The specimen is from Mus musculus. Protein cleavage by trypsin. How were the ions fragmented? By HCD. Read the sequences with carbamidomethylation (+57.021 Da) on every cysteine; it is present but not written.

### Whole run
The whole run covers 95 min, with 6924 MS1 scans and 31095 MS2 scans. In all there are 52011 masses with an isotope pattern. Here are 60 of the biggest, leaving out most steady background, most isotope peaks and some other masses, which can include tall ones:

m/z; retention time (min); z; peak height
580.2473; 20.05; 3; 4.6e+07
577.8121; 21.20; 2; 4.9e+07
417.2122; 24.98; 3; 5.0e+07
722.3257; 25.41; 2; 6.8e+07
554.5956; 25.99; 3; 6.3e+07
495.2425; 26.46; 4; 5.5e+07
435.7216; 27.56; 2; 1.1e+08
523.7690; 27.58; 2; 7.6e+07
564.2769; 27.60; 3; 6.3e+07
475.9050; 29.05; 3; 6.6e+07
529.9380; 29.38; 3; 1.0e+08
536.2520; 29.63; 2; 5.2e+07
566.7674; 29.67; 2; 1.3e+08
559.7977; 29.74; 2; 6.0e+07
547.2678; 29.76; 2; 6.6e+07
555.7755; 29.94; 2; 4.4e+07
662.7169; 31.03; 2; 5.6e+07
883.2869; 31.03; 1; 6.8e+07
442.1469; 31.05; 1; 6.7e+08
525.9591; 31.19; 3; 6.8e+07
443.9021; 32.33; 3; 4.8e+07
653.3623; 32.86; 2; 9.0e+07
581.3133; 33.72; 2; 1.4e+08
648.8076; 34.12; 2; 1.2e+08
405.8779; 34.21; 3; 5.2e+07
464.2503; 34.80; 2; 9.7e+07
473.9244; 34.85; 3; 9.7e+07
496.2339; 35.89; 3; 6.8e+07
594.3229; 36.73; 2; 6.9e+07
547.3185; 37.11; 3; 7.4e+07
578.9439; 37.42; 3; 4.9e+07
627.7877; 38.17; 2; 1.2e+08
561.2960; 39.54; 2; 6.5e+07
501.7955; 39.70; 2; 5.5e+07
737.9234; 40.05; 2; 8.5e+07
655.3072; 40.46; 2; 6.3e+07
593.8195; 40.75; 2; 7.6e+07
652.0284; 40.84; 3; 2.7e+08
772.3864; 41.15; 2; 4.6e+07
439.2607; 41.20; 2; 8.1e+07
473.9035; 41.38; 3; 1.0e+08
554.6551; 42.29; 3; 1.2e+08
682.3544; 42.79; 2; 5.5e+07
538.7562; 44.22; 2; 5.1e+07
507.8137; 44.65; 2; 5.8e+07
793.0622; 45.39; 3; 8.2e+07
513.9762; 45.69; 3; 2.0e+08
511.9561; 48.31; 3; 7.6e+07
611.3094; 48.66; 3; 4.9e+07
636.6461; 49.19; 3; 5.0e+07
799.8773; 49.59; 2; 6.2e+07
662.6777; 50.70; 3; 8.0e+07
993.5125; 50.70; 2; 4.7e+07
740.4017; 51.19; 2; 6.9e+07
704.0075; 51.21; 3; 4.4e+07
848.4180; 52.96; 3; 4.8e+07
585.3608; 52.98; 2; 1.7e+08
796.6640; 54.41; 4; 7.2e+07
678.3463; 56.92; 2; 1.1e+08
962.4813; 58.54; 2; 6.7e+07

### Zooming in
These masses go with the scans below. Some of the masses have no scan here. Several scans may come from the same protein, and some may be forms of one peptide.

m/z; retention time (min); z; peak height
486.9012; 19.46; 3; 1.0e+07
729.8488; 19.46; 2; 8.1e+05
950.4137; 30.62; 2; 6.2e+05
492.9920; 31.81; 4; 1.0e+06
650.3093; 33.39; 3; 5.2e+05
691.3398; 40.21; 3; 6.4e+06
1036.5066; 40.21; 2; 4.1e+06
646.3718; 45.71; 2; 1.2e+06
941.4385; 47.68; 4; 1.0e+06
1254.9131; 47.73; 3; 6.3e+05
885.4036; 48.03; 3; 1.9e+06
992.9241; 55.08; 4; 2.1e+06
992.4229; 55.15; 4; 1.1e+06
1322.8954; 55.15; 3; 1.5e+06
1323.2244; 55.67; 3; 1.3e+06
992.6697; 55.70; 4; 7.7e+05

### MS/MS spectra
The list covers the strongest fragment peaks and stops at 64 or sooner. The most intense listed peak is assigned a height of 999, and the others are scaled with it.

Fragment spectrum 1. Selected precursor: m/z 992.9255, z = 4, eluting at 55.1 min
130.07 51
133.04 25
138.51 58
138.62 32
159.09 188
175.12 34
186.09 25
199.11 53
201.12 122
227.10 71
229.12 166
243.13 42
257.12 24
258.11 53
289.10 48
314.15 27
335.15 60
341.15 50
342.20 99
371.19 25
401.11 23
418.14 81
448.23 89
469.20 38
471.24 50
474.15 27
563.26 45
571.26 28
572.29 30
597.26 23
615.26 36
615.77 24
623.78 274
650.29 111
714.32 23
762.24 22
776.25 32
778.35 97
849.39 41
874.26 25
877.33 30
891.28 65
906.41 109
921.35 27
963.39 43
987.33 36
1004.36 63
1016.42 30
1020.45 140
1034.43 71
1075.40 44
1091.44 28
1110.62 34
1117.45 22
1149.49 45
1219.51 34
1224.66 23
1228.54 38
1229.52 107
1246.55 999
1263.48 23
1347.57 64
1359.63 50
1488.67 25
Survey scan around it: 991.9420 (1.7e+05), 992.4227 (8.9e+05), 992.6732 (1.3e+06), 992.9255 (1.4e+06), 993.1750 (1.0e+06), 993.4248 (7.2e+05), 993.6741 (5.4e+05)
Ions assigned: [(133.04, "C(cam) immonium"), (159.09, "W immonium"), (175.12, "y1"), (186.09, "internal GQ"), (199.11, "internal PE-CO"), (201.12, "a2"), (227.10, "internal PE"), (229.12, "b2"), (243.13, "internal IE"), (257.12, "internal QQ"), (289.10, "internal CQ"), (314.15, "internal GQQ"), (335.15, "y2"), (341.15, "internal PEN"), (342.20, "b3"), (371.19, "internal QEI"), (418.14, "internal ECQ"), (448.23, "y3"), (469.20, "internal PENGA"), (471.24, "b4"), (474.15, "internal DNDE"), (563.26, "y4"), (572.29, "b5"), (597.26, "internal PENGAQ"), (615.26, "y11-NH3²⁺"), (623.78, "y11²⁺"), (650.29, "y5"), (778.35, "y6"), (849.39, "y7"), (906.41, "y8"), (963.39, "b8"), (1016.42, "b9-H2O"), (1020.45, "y9"), (1034.43, "b9"), (1091.44, "b10"), (1149.49, "y10"), (1219.51, "b11"), (1228.54, "y11-H2O"), (1229.52, "y11-NH3"), (1246.55, "y11"), (1347.57, "b12"), (1359.63, "y12"), (1488.67, "y13")]
Match: DLIETCCAAGQQWAIDNDECQEIPENGAQSDICR at M+2 (98%)
Protein: Fibulin-2 (Fbln2, P37889)

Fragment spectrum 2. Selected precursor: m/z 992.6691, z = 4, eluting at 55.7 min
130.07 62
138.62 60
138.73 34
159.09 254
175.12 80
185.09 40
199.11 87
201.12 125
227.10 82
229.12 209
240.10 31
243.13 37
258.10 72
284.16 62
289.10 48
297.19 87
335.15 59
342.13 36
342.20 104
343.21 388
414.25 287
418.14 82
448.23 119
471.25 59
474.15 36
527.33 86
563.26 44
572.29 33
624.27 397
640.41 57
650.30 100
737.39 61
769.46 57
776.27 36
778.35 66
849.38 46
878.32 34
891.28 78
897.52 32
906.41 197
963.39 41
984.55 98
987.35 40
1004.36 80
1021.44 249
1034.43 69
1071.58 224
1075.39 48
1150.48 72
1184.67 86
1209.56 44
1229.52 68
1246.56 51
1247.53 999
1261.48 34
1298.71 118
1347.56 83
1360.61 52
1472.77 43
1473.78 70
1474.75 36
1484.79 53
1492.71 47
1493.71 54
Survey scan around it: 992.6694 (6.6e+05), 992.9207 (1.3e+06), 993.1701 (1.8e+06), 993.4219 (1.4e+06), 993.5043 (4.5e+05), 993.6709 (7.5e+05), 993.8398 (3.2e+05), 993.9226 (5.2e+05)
Ions assigned: [(159.09, "W immonium"), (175.12, "y1"), (199.11, "internal PE-CO"), (201.12, "a2"), (227.10, "internal PE"), (229.12, "b2"), (243.13, "internal IE"), (289.10, "internal CQ"), (335.15, "y2"), (342.13, "internal PEN[Deamidated]"), (342.20, "b3"), (418.14, "internal ECQ"), (448.23, "y3"), (471.25, "b4"), (474.15, "internal DNDE"), (563.26, "y4"), (572.29, "b5"), (624.27, "y11²⁺"), (650.30, "y5"), (778.35, "y6"), (849.38, "y7"), (906.41, "y8"), (963.39, "b8"), (1021.44, "y9"), (1034.43, "b9"), (1150.48, "y10"), (1229.52, "y11-H2O"), (1247.53, "y11"), (1347.56, "b12"), (1360.61, "y12")]
Match: DLIETCCAAGQQWAIDNDECQEIPEN[Deamidated]GAQSDICR (99%)
Protein: Fibulin-2 (Fbln2, P37889)

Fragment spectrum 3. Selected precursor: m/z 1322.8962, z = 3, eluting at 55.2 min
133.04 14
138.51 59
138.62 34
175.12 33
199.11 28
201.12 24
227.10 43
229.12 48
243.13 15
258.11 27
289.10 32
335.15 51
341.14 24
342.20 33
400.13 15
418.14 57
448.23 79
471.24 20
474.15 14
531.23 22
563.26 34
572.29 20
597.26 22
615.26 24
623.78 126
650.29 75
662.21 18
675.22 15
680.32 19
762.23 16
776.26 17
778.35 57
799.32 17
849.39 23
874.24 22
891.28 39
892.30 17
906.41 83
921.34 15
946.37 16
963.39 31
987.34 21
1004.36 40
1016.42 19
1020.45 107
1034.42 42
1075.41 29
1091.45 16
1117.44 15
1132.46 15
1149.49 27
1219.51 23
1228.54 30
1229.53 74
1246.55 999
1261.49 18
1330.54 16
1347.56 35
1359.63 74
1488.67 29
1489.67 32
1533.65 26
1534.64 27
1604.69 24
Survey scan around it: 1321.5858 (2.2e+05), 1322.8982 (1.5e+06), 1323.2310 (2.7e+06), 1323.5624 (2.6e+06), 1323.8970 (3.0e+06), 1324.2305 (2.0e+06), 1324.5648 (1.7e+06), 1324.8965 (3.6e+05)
Against scan 2, the neutral mass is about 0.98 Da lighter. The peaks in common include that scan's y1, y2, y3, y4, y5, y6, y7 and y8. Shifted by that mass, divided by the ion's charge: that scan's y9 to 1020.45, y10 to 1149.49, y11 to 1246.55, y11²⁺ to 623.78, y12 to 1359.63.
Ions assigned: [(133.04, "C(cam) immonium"), (175.12, "y1"), (199.11, "internal PE-CO"), (201.12, "a2"), (227.10, "internal PE"), (229.12, "b2"), (243.13, "internal IE"), (258.11, "internal QE"), (289.10, "internal CQ"), (335.15, "y2"), (341.14, "internal PEN"), (342.20, "b3"), (400.13, "internal ECQ-H2O"), (418.14, "internal ECQ"), (448.23, "y3"), (471.24, "b4"), (474.15, "internal DNDE"), (531.23, "internal CQEI"), (563.26, "y4"), (572.29, "b5"), (597.26, "internal PENGAQ"), (615.26, "y11-NH3²⁺"), (623.78, "y11²⁺"), (650.29, "y5"), (680.32, "y12²⁺"), (778.35, "y6"), (849.39, "y7"), (906.41, "y8"), (963.39, "b8"), (1016.42, "b9-H2O"), (1020.45, "y9"), (1034.42, "b9"), (1091.45, "b10"), (1132.46, "y10-NH3"), (1149.49, "y10"), (1219.51, "b11"), (1228.54, "y11-H2O"), (1229.53, "y11-NH3"), (1246.55, "y11"), (1330.54, "b12-NH3"), (1347.56, "b12"), (1359.63, "y12"), (1488.67, "y13"), (1489.67, "y13 iso1"), (1533.65, "b13"), (1534.64, "b13 iso1"), (1604.69, "b14")]
Match: DLIETCCAAGQQWAIDNDECQEIPENGAQSDICR (99%)
Protein: Fibulin-2 (Fbln2, P37889)

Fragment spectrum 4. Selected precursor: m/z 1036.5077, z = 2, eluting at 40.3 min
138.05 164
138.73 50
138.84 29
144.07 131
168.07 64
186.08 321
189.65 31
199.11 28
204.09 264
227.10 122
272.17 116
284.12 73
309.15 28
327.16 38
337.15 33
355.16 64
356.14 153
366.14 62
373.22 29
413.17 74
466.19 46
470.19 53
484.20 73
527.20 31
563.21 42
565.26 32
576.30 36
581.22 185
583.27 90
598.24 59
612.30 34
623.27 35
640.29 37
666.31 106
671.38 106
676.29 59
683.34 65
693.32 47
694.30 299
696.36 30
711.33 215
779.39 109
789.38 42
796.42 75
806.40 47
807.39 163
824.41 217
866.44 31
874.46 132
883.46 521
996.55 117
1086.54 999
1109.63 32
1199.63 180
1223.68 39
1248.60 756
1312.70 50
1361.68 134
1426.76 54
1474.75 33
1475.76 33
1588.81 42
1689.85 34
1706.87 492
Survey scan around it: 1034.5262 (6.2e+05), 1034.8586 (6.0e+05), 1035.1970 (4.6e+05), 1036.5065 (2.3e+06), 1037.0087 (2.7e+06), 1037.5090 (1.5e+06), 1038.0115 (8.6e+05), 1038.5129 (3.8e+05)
Ions assigned: [(138.05, "HexNAc fragment"), (144.07, "HexNAc fragment"), (168.07, "HexNAc-2H2O"), (186.08, "HexNAc-H2O"), (199.11, "internal TP"), (204.09, "HexNAc"), (227.10, "internal PE"), (272.17, "y2"), (284.12, "internal GPE"), (327.16, "a4"), (337.15, "b4-H2O"), (355.16, "b4"), (356.14, "internal PEE"), (366.14, "HexHexNAc"), (373.22, "y3"), (413.17, "internal GPEE"), (466.19, "b5-H2O"), (470.19, "internal PEEN"), (484.20, "b5"), (581.22, "b6-NH3"), (583.27, "internal PEENL"), (598.24, "b6"), (612.30, "internal PDAQVT"), (671.38, "y6"), (683.34, "a7"), (693.32, "b7-H2O"), (694.30, "b7-NH3"), (711.33, "b7"), (796.42, "a8"), (806.40, "b8-H2O"), (807.39, "b8-NH3"), (824.41, "b8"), (866.44, "y8-NH3"), (883.46, "y8"), (996.55, "y9"), (1109.63, "y10"), (1223.68, "y11"), (1706.87, "Y0")]
Match: AGPEENLIPDAQVT[Glycan:O-HexNAc1Hex1]PR (90%)
Protein: Fibulin-2 (Fbln2, P37889)

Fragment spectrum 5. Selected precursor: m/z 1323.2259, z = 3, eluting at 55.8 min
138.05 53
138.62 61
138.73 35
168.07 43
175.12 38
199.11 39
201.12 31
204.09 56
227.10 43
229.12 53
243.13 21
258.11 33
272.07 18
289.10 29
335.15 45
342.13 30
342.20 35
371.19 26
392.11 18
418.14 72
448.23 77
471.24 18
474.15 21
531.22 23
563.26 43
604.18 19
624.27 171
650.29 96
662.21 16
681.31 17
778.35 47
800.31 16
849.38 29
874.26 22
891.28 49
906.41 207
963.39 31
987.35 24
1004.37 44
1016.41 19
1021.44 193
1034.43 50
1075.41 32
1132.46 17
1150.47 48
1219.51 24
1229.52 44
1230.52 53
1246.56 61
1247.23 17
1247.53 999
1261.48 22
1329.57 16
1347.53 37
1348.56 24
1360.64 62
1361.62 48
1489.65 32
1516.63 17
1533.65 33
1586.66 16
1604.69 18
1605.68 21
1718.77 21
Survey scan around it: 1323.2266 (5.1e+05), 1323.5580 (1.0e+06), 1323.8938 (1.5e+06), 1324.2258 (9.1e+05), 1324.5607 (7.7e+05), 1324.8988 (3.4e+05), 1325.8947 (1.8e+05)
Same neutral mass as scan 2, in a different charge state and at about the same time. The peaks in common include scan 2's y5, y6, y7, y8, y9, y10, y11 and y11²⁺.
Ions assigned: [(175.12, "y1"), (199.11, "internal PE-CO"), (201.12, "a2"), (227.10, "internal PE"), (229.12, "b2"), (243.13, "internal IE"), (258.11, "internal QE"), (289.10, "internal CQ"), (335.15, "y2"), (342.13, "internal PEN[Deamidated]"), (342.20, "b3"), (371.19, "internal QEI"), (392.11, "internal CCA"), (418.14, "internal ECQ"), (448.23, "y3"), (471.24, "b4"), (474.15, "internal DNDE"), (531.22, "internal CQEI"), (563.26, "y4"), (624.27, "y11²⁺"), (650.29, "y5"), (778.35, "y6"), (849.38, "y7"), (906.41, "y8"), (963.39, "b8"), (1016.41, "b9-H2O"), (1021.44, "y9"), (1034.43, "b9"), (1132.46, "y10-H2O"), (1150.47, "y10"), (1219.51, "b11"), (1229.52, "y11-H2O"), (1230.52, "y11-NH3"), (1247.53, "y11"), (1489.65, "y13"), (1516.63, "b13-NH3"), (1533.65, "b13"), (1586.66, "b14-H2O"), (1604.69, "b14"), (1605.68, "b14 iso1")]
Match: DLIETCCAAGQQWAIDNDECQEIPEN[Deamidated]GAQSDICR (99%)
Protein: Fibulin-2 (Fbln2, P37889)

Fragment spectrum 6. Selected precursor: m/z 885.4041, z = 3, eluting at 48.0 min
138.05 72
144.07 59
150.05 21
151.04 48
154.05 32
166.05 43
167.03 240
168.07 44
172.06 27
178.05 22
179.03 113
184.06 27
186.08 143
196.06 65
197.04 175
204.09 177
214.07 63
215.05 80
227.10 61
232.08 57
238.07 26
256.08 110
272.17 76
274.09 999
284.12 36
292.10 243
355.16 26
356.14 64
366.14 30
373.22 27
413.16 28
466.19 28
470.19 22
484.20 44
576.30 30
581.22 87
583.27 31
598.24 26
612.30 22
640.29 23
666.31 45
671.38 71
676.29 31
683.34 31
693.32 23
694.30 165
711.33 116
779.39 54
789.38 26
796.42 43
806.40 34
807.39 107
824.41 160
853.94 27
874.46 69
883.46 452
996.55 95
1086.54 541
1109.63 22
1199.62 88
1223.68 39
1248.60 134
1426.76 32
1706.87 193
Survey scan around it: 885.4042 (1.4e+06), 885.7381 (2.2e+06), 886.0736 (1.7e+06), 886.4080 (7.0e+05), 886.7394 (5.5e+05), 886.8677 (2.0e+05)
Ions assigned: [(138.05, "HexNAc fragment"), (144.07, "HexNAc fragment"), (168.07, "HexNAc-2H2O"), (186.08, "HexNAc-H2O"), (204.09, "HexNAc"), (227.10, "internal PE"), (272.17, "y2"), (274.09, "NeuAc-H2O"), (284.12, "internal GPE"), (292.10, "NeuAc"), (355.16, "b4"), (356.14, "internal PEE"), (366.14, "HexHexNAc"), (373.22, "y3"), (413.16, "internal GPEE"), (466.19, "b5-H2O"), (470.19, "internal PEEN"), (484.20, "b5"), (581.22, "b6-NH3"), (583.27, "internal PEENL"), (598.24, "b6"), (612.30, "internal PDAQVT"), (671.38, "y6"), (683.34, "a7"), (693.32, "b7-H2O"), (694.30, "b7-NH3"), (711.33, "b7"), (796.42, "a8"), (806.40, "b8-H2O"), (807.39, "b8-NH3"), (824.41, "b8"), (853.94, "Y0²⁺"), (883.46, "y8"), (996.55, "y9"), (1109.63, "y10"), (1223.68, "y11"), (1706.87, "Y0")]
Match: AGPEENLIPDAQVT[Glycan:O-HexNAc1Hex1NeuAc2]PR (90%)
Protein: Fibulin-2 (Fbln2, P37889)

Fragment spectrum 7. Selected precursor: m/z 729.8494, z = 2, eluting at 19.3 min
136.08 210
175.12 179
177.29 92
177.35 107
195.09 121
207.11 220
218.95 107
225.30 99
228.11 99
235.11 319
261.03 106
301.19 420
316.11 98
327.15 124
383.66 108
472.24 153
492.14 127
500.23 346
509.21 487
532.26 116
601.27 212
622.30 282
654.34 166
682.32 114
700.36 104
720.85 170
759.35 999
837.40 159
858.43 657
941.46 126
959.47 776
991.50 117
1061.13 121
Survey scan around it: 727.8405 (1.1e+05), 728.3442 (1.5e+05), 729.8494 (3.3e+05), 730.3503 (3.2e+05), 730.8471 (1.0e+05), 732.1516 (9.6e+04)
Ions assigned: [(136.08, "Y immonium"), (175.12, "y1"), (195.09, "internal GH"), (207.11, "a2"), (235.11, "b2"), (500.23, "b5"), (509.21, "y4"), (601.27, "b6"), (622.30, "y5"), (682.32, "b7-H2O"), (720.85, "precursor-H2O²⁺"), (759.35, "y6"), (837.40, "b8"), (858.43, "y7"), (941.46, "y8-H2O"), (959.47, "y8")]
Match: YAAGHTVHLSSCR (99%)
Protein: Fibulin-2 (Fbln2, P37889)

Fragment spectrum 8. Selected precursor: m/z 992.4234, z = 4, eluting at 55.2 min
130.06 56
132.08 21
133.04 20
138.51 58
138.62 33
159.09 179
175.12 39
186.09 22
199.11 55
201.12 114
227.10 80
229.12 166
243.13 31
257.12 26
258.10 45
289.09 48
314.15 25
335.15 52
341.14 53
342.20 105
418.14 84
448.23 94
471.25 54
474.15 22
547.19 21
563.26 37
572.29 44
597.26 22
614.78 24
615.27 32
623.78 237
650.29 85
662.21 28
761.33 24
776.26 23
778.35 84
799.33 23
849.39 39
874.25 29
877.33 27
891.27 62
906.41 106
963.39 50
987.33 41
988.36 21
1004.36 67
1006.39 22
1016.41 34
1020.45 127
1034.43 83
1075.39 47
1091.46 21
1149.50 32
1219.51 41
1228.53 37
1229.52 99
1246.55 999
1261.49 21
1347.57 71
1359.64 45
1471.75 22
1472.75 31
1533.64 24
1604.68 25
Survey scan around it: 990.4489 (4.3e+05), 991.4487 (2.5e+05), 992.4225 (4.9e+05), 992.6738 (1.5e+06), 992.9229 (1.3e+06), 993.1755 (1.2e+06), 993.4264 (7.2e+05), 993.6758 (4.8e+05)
The same neutral mass as scan 3, in a different charge state and at about the same time. Recurring here: that scan's y6, y7, y8, y9, y10, y11, y11²⁺ and y12.
Ions assigned: [(133.04, "C(cam) immonium"), (159.09, "W immonium"), (175.12, "y1"), (186.09, "internal GQ"), (199.11, "internal PE-CO"), (201.12, "a2"), (227.10, "internal PE"), (229.12, "b2"), (243.13, "internal IE"), (257.12, "internal QQ"), (289.09, "internal CQ"), (314.15, "internal GQQ"), (335.15, "y2"), (341.14, "internal PEN"), (342.20, "b3"), (418.14, "internal ECQ"), (448.23, "y3"), (471.25, "b4"), (474.15, "internal DNDE"), (563.26, "y4"), (572.29, "b5"), (597.26, "internal PENGAQ"), (614.78, "y11-H2O²⁺"), (615.27, "y11-NH3²⁺"), (623.78, "y11²⁺"), (650.29, "y5"), (761.33, "y6-NH3"), (778.35, "y6"), (849.39, "y7"), (906.41, "y8"), (963.39, "b8"), (1016.41, "b9-H2O"), (1020.45, "y9"), (1034.43, "b9"), (1149.50, "y10"), (1219.51, "b11"), (1228.53, "y11-H2O"), (1229.52, "y11-NH3"), (1246.55, "y11"), (1347.57, "b12"), (1359.64, "y12"), (1533.64, "b13"), (1604.68, "b14")]
Match: DLIETCCAAGQQWAIDNDECQEIPENGAQSDICR (99%)
Protein: Fibulin-2 (Fbln2, P37889)

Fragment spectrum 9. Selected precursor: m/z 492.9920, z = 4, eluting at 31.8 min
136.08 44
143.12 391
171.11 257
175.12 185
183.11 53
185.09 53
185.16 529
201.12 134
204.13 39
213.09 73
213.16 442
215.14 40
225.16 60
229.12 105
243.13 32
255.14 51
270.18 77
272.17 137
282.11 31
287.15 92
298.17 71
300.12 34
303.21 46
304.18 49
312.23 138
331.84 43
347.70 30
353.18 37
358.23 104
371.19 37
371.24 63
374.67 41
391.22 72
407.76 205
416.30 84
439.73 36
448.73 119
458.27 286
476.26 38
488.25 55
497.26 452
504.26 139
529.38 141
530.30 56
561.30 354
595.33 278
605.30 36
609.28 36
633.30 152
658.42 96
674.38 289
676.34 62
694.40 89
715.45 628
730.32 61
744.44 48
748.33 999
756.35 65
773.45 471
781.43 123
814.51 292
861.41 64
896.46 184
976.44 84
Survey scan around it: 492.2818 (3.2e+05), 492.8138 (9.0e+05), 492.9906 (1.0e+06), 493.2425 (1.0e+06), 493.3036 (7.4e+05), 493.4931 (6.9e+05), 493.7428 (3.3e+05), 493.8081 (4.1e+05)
Ions assigned: [(175.12, "y1"), (185.09, "internal DP-CO"), (201.12, "internal DI-CO"), (213.09, "internal DP"), (229.12, "internal DI"), (255.14, "y2-NH3"), (272.17, "y2"), (282.11, "internal PN[Deamidated]S-H2O"), (287.15, "b2-NH3"), (298.17, "y5²⁺"), (300.12, "internal PN[Deamidated]S"), (304.18, "b2"), (331.84, "y9³⁺"), (347.70, "y6²⁺"), (371.24, "y3"), (374.67, "b6²⁺"), (391.22, "y7²⁺"), (439.73, "y8-H2O²⁺"), (448.73, "y8²⁺"), (458.27, "y4"), (476.26, "a4"), (488.25, "y9-H2O²⁺"), (497.26, "y9²⁺"), (504.26, "b4"), (595.33, "y5"), (633.30, "b5"), (694.40, "y6"), (730.32, "b6-H2O"), (748.33, "b6"), (781.43, "y7"), (861.41, "b7"), (896.46, "y8"), (976.44, "b8")]
Match: FRAEEDIDPN[Deamidated]SVHSVPR (99%)
Protein: Fibulin-2 (Fbln2, P37889)

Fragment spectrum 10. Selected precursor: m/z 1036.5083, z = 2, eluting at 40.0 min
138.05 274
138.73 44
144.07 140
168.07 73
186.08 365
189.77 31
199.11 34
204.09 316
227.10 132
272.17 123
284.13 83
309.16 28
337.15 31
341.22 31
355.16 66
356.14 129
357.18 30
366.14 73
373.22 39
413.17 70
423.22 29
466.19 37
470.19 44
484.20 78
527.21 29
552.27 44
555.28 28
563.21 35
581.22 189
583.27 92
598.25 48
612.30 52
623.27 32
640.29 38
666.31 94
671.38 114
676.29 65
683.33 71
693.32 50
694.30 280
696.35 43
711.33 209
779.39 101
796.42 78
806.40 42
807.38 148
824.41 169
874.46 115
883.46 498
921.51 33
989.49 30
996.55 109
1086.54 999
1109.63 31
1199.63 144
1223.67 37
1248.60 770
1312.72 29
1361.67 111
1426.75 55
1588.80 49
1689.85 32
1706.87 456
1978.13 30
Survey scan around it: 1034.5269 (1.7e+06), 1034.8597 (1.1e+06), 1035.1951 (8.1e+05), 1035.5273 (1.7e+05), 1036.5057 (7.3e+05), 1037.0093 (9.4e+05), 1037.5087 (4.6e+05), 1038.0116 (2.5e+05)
Ions assigned: [(138.05, "HexNAc fragment"), (144.07, "HexNAc fragment"), (168.07, "HexNAc-2H2O"), (186.08, "HexNAc-H2O"), (199.11, "internal TP"), (204.09, "HexNAc"), (227.10, "internal PE"), (272.17, "y2"), (284.13, "internal GPE"), (337.15, "b4-H2O"), (341.22, "internal NLI"), (355.16, "b4"), (356.14, "internal PEE"), (357.18, "internal ENL"), (366.14, "HexHexNAc"), (373.22, "y3"), (413.17, "internal GPEE"), (466.19, "b5-H2O"), (470.19, "internal PEEN"), (484.20, "b5"), (581.22, "b6-NH3"), (583.27, "internal PEENL"), (598.25, "b6"), (612.30, "internal PDAQVT"), (671.38, "y6"), (683.33, "a7"), (693.32, "b7-H2O"), (694.30, "b7-NH3"), (696.35, "internal PEENLI"), (711.33, "b7"), (796.42, "a8"), (806.40, "b8-H2O"), (807.38, "b8-NH3"), (824.41, "b8"), (883.46, "y8"), (996.55, "y9"), (1109.63, "y10"), (1223.67, "y11"), (1706.87, "Y0")]
Match: AGPEENLIPDAQVT[Glycan:O-HexNAc1Hex1]PR (90%)
Protein: Fibulin-2 (Fbln2, P37889)

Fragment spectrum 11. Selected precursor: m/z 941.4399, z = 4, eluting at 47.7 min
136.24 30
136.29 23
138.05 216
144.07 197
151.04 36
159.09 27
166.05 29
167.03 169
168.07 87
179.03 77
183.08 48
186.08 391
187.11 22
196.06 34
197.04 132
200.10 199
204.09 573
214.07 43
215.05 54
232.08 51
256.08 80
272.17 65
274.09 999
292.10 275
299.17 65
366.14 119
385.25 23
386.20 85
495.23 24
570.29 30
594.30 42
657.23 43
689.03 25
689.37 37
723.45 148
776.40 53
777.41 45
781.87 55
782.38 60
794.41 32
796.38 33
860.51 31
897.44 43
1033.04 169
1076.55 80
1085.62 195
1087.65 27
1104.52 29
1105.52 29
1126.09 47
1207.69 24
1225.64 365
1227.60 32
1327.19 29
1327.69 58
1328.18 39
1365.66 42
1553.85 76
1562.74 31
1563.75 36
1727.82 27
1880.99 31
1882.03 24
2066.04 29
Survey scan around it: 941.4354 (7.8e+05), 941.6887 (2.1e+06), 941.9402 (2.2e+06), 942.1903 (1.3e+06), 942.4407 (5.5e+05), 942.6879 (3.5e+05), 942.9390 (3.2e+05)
Ions assigned: [(138.05, "HexNAc fragment"), (144.07, "HexNAc fragment"), (168.07, "HexNAc-2H2O"), (183.08, "b2-NH3"), (186.08, "HexNAc-H2O"), (187.11, "internal VS"), (200.10, "b2"), (204.09, "HexNAc"), (272.17, "y2"), (274.09, "NeuAc-H2O"), (292.10, "NeuAc"), (299.17, "b3"), (366.14, "HexHexNAc"), (385.25, "y3"), (386.20, "b4"), (570.29, "b6"), (657.23, "HexHexNAcNeuAc"), (689.03, "y18³⁺"), (689.37, "y18³⁺ iso1"), (723.45, "y6"), (796.38, "b8"), (860.51, "y7"), (897.44, "b9"), (1033.04, "y18²⁺"), (1076.55, "y19²⁺"), (1085.62, "y9"), (1105.52, "b11-H2O"), (1126.09, "y20²⁺"), (1225.64, "Y0²⁺"), (1365.66, "b13"), (1553.85, "y13"), (1727.82, "b16"), (1880.99, "y16"), (2066.04, "b19")]
Match: AQVSPSPETPEEIPQHPQLLPR and O-linked sugar of composition HexNAc2Hex2NeuAc2 (+1312.455 Da), position not fixed by the fragments (90%)
Protein: Fibulin-2 (Fbln2, P37889)

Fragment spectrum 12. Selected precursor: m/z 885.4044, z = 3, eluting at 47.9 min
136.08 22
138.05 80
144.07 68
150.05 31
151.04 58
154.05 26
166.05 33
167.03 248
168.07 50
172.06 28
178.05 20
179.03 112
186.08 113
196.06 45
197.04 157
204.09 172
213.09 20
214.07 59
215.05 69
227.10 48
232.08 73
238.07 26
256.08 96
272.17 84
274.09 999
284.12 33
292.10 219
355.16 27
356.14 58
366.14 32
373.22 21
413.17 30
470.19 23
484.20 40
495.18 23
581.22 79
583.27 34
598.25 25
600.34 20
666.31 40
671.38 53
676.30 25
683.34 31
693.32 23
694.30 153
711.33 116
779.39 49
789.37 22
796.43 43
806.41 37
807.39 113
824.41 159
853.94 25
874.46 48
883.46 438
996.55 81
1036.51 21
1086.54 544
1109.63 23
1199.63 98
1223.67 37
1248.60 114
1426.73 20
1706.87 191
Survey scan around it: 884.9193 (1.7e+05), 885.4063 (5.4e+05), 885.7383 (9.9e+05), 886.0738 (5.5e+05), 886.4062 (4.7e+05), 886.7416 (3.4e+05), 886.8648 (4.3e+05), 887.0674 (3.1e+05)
Ions assigned: [(138.05, "HexNAc fragment"), (144.07, "HexNAc fragment"), (168.07, "HexNAc-2H2O"), (186.08, "HexNAc-H2O"), (204.09, "HexNAc"), (213.09, "internal PD"), (227.10, "internal PE"), (272.17, "y2"), (274.09, "NeuAc-H2O"), (284.12, "internal GPE"), (292.10, "NeuAc"), (355.16, "b4"), (356.14, "internal PEE"), (366.14, "HexHexNAc"), (373.22, "y3"), (413.17, "internal GPEE"), (470.19, "internal PEEN"), (484.20, "b5"), (581.22, "b6-NH3"), (583.27, "internal PEENL"), (598.25, "b6"), (600.34, "y5"), (671.38, "y6"), (683.34, "a7"), (693.32, "b7-H2O"), (694.30, "b7-NH3"), (711.33, "b7"), (806.41, "b8-H2O"), (807.39, "b8-NH3"), (824.41, "b8"), (853.94, "Y0²⁺"), (883.46, "y8"), (996.55, "y9"), (1109.63, "y10"), (1223.67, "y11"), (1706.87, "Y0")]
Match: AGPEENLIPDAQVT[Glycan:O-HexNAc1Hex1NeuAc2]PR (90%)
Protein: Fibulin-2 (Fbln2, P37889)

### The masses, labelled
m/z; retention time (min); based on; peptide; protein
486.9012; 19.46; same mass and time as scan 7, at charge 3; YAAGHTVHLSSCR; Fbln2
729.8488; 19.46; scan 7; YAAGHTVHLSSCR; Fbln2
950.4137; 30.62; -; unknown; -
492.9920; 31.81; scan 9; FRAEEDIDPN[Deamidated]SVHSVPR; Fbln2
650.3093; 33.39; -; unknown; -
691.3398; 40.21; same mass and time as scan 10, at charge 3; AGPEENLIPDAQVT[Glycan:O-HexNAc1Hex1]PR; Fbln2
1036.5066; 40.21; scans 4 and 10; AGPEENLIPDAQVT[Glycan:O-HexNAc1Hex1]PR; Fbln2
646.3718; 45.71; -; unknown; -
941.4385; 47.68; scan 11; AQVSPSPETPEEIPQHPQLLPR + O-linked sugar of composition HexNAc2Hex2NeuAc2 (+1312.455 Da) (site open); Fbln2
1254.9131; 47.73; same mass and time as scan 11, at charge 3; AQVSPSPETPEEIPQHPQLLPR plus O-linked sugar of composition HexNAc2Hex2NeuAc2 (+1312.455 Da), site not determined; Fbln2
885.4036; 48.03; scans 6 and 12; AGPEENLIPDAQVT[Glycan:O-HexNAc1Hex1NeuAc2]PR; Fbln2
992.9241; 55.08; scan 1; DLIETCCAAGQQWAIDNDECQEIPENGAQSDICR at M+2; Fbln2
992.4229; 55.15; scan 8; DLIETCCAAGQQWAIDNDECQEIPENGAQSDICR; Fbln2
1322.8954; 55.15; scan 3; DLIETCCAAGQQWAIDNDECQEIPENGAQSDICR; Fbln2
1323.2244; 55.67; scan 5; DLIETCCAAGQQWAIDNDECQEIPEN[Deamidated]GAQSDICR; Fbln2
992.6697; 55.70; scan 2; DLIETCCAAGQQWAIDNDECQEIPEN[Deamidated]GAQSDICR; Fbln2

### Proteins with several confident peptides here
- Scans 1, 2, 3, 4, 5, 6, 7, 8, 9, 10, 11 and 12: 5 peptides of Fibulin-2 (Fbln2, P37889). These scans cover residues 145-157, 320-335, 383-421 and 430-463 of its 1221 residues.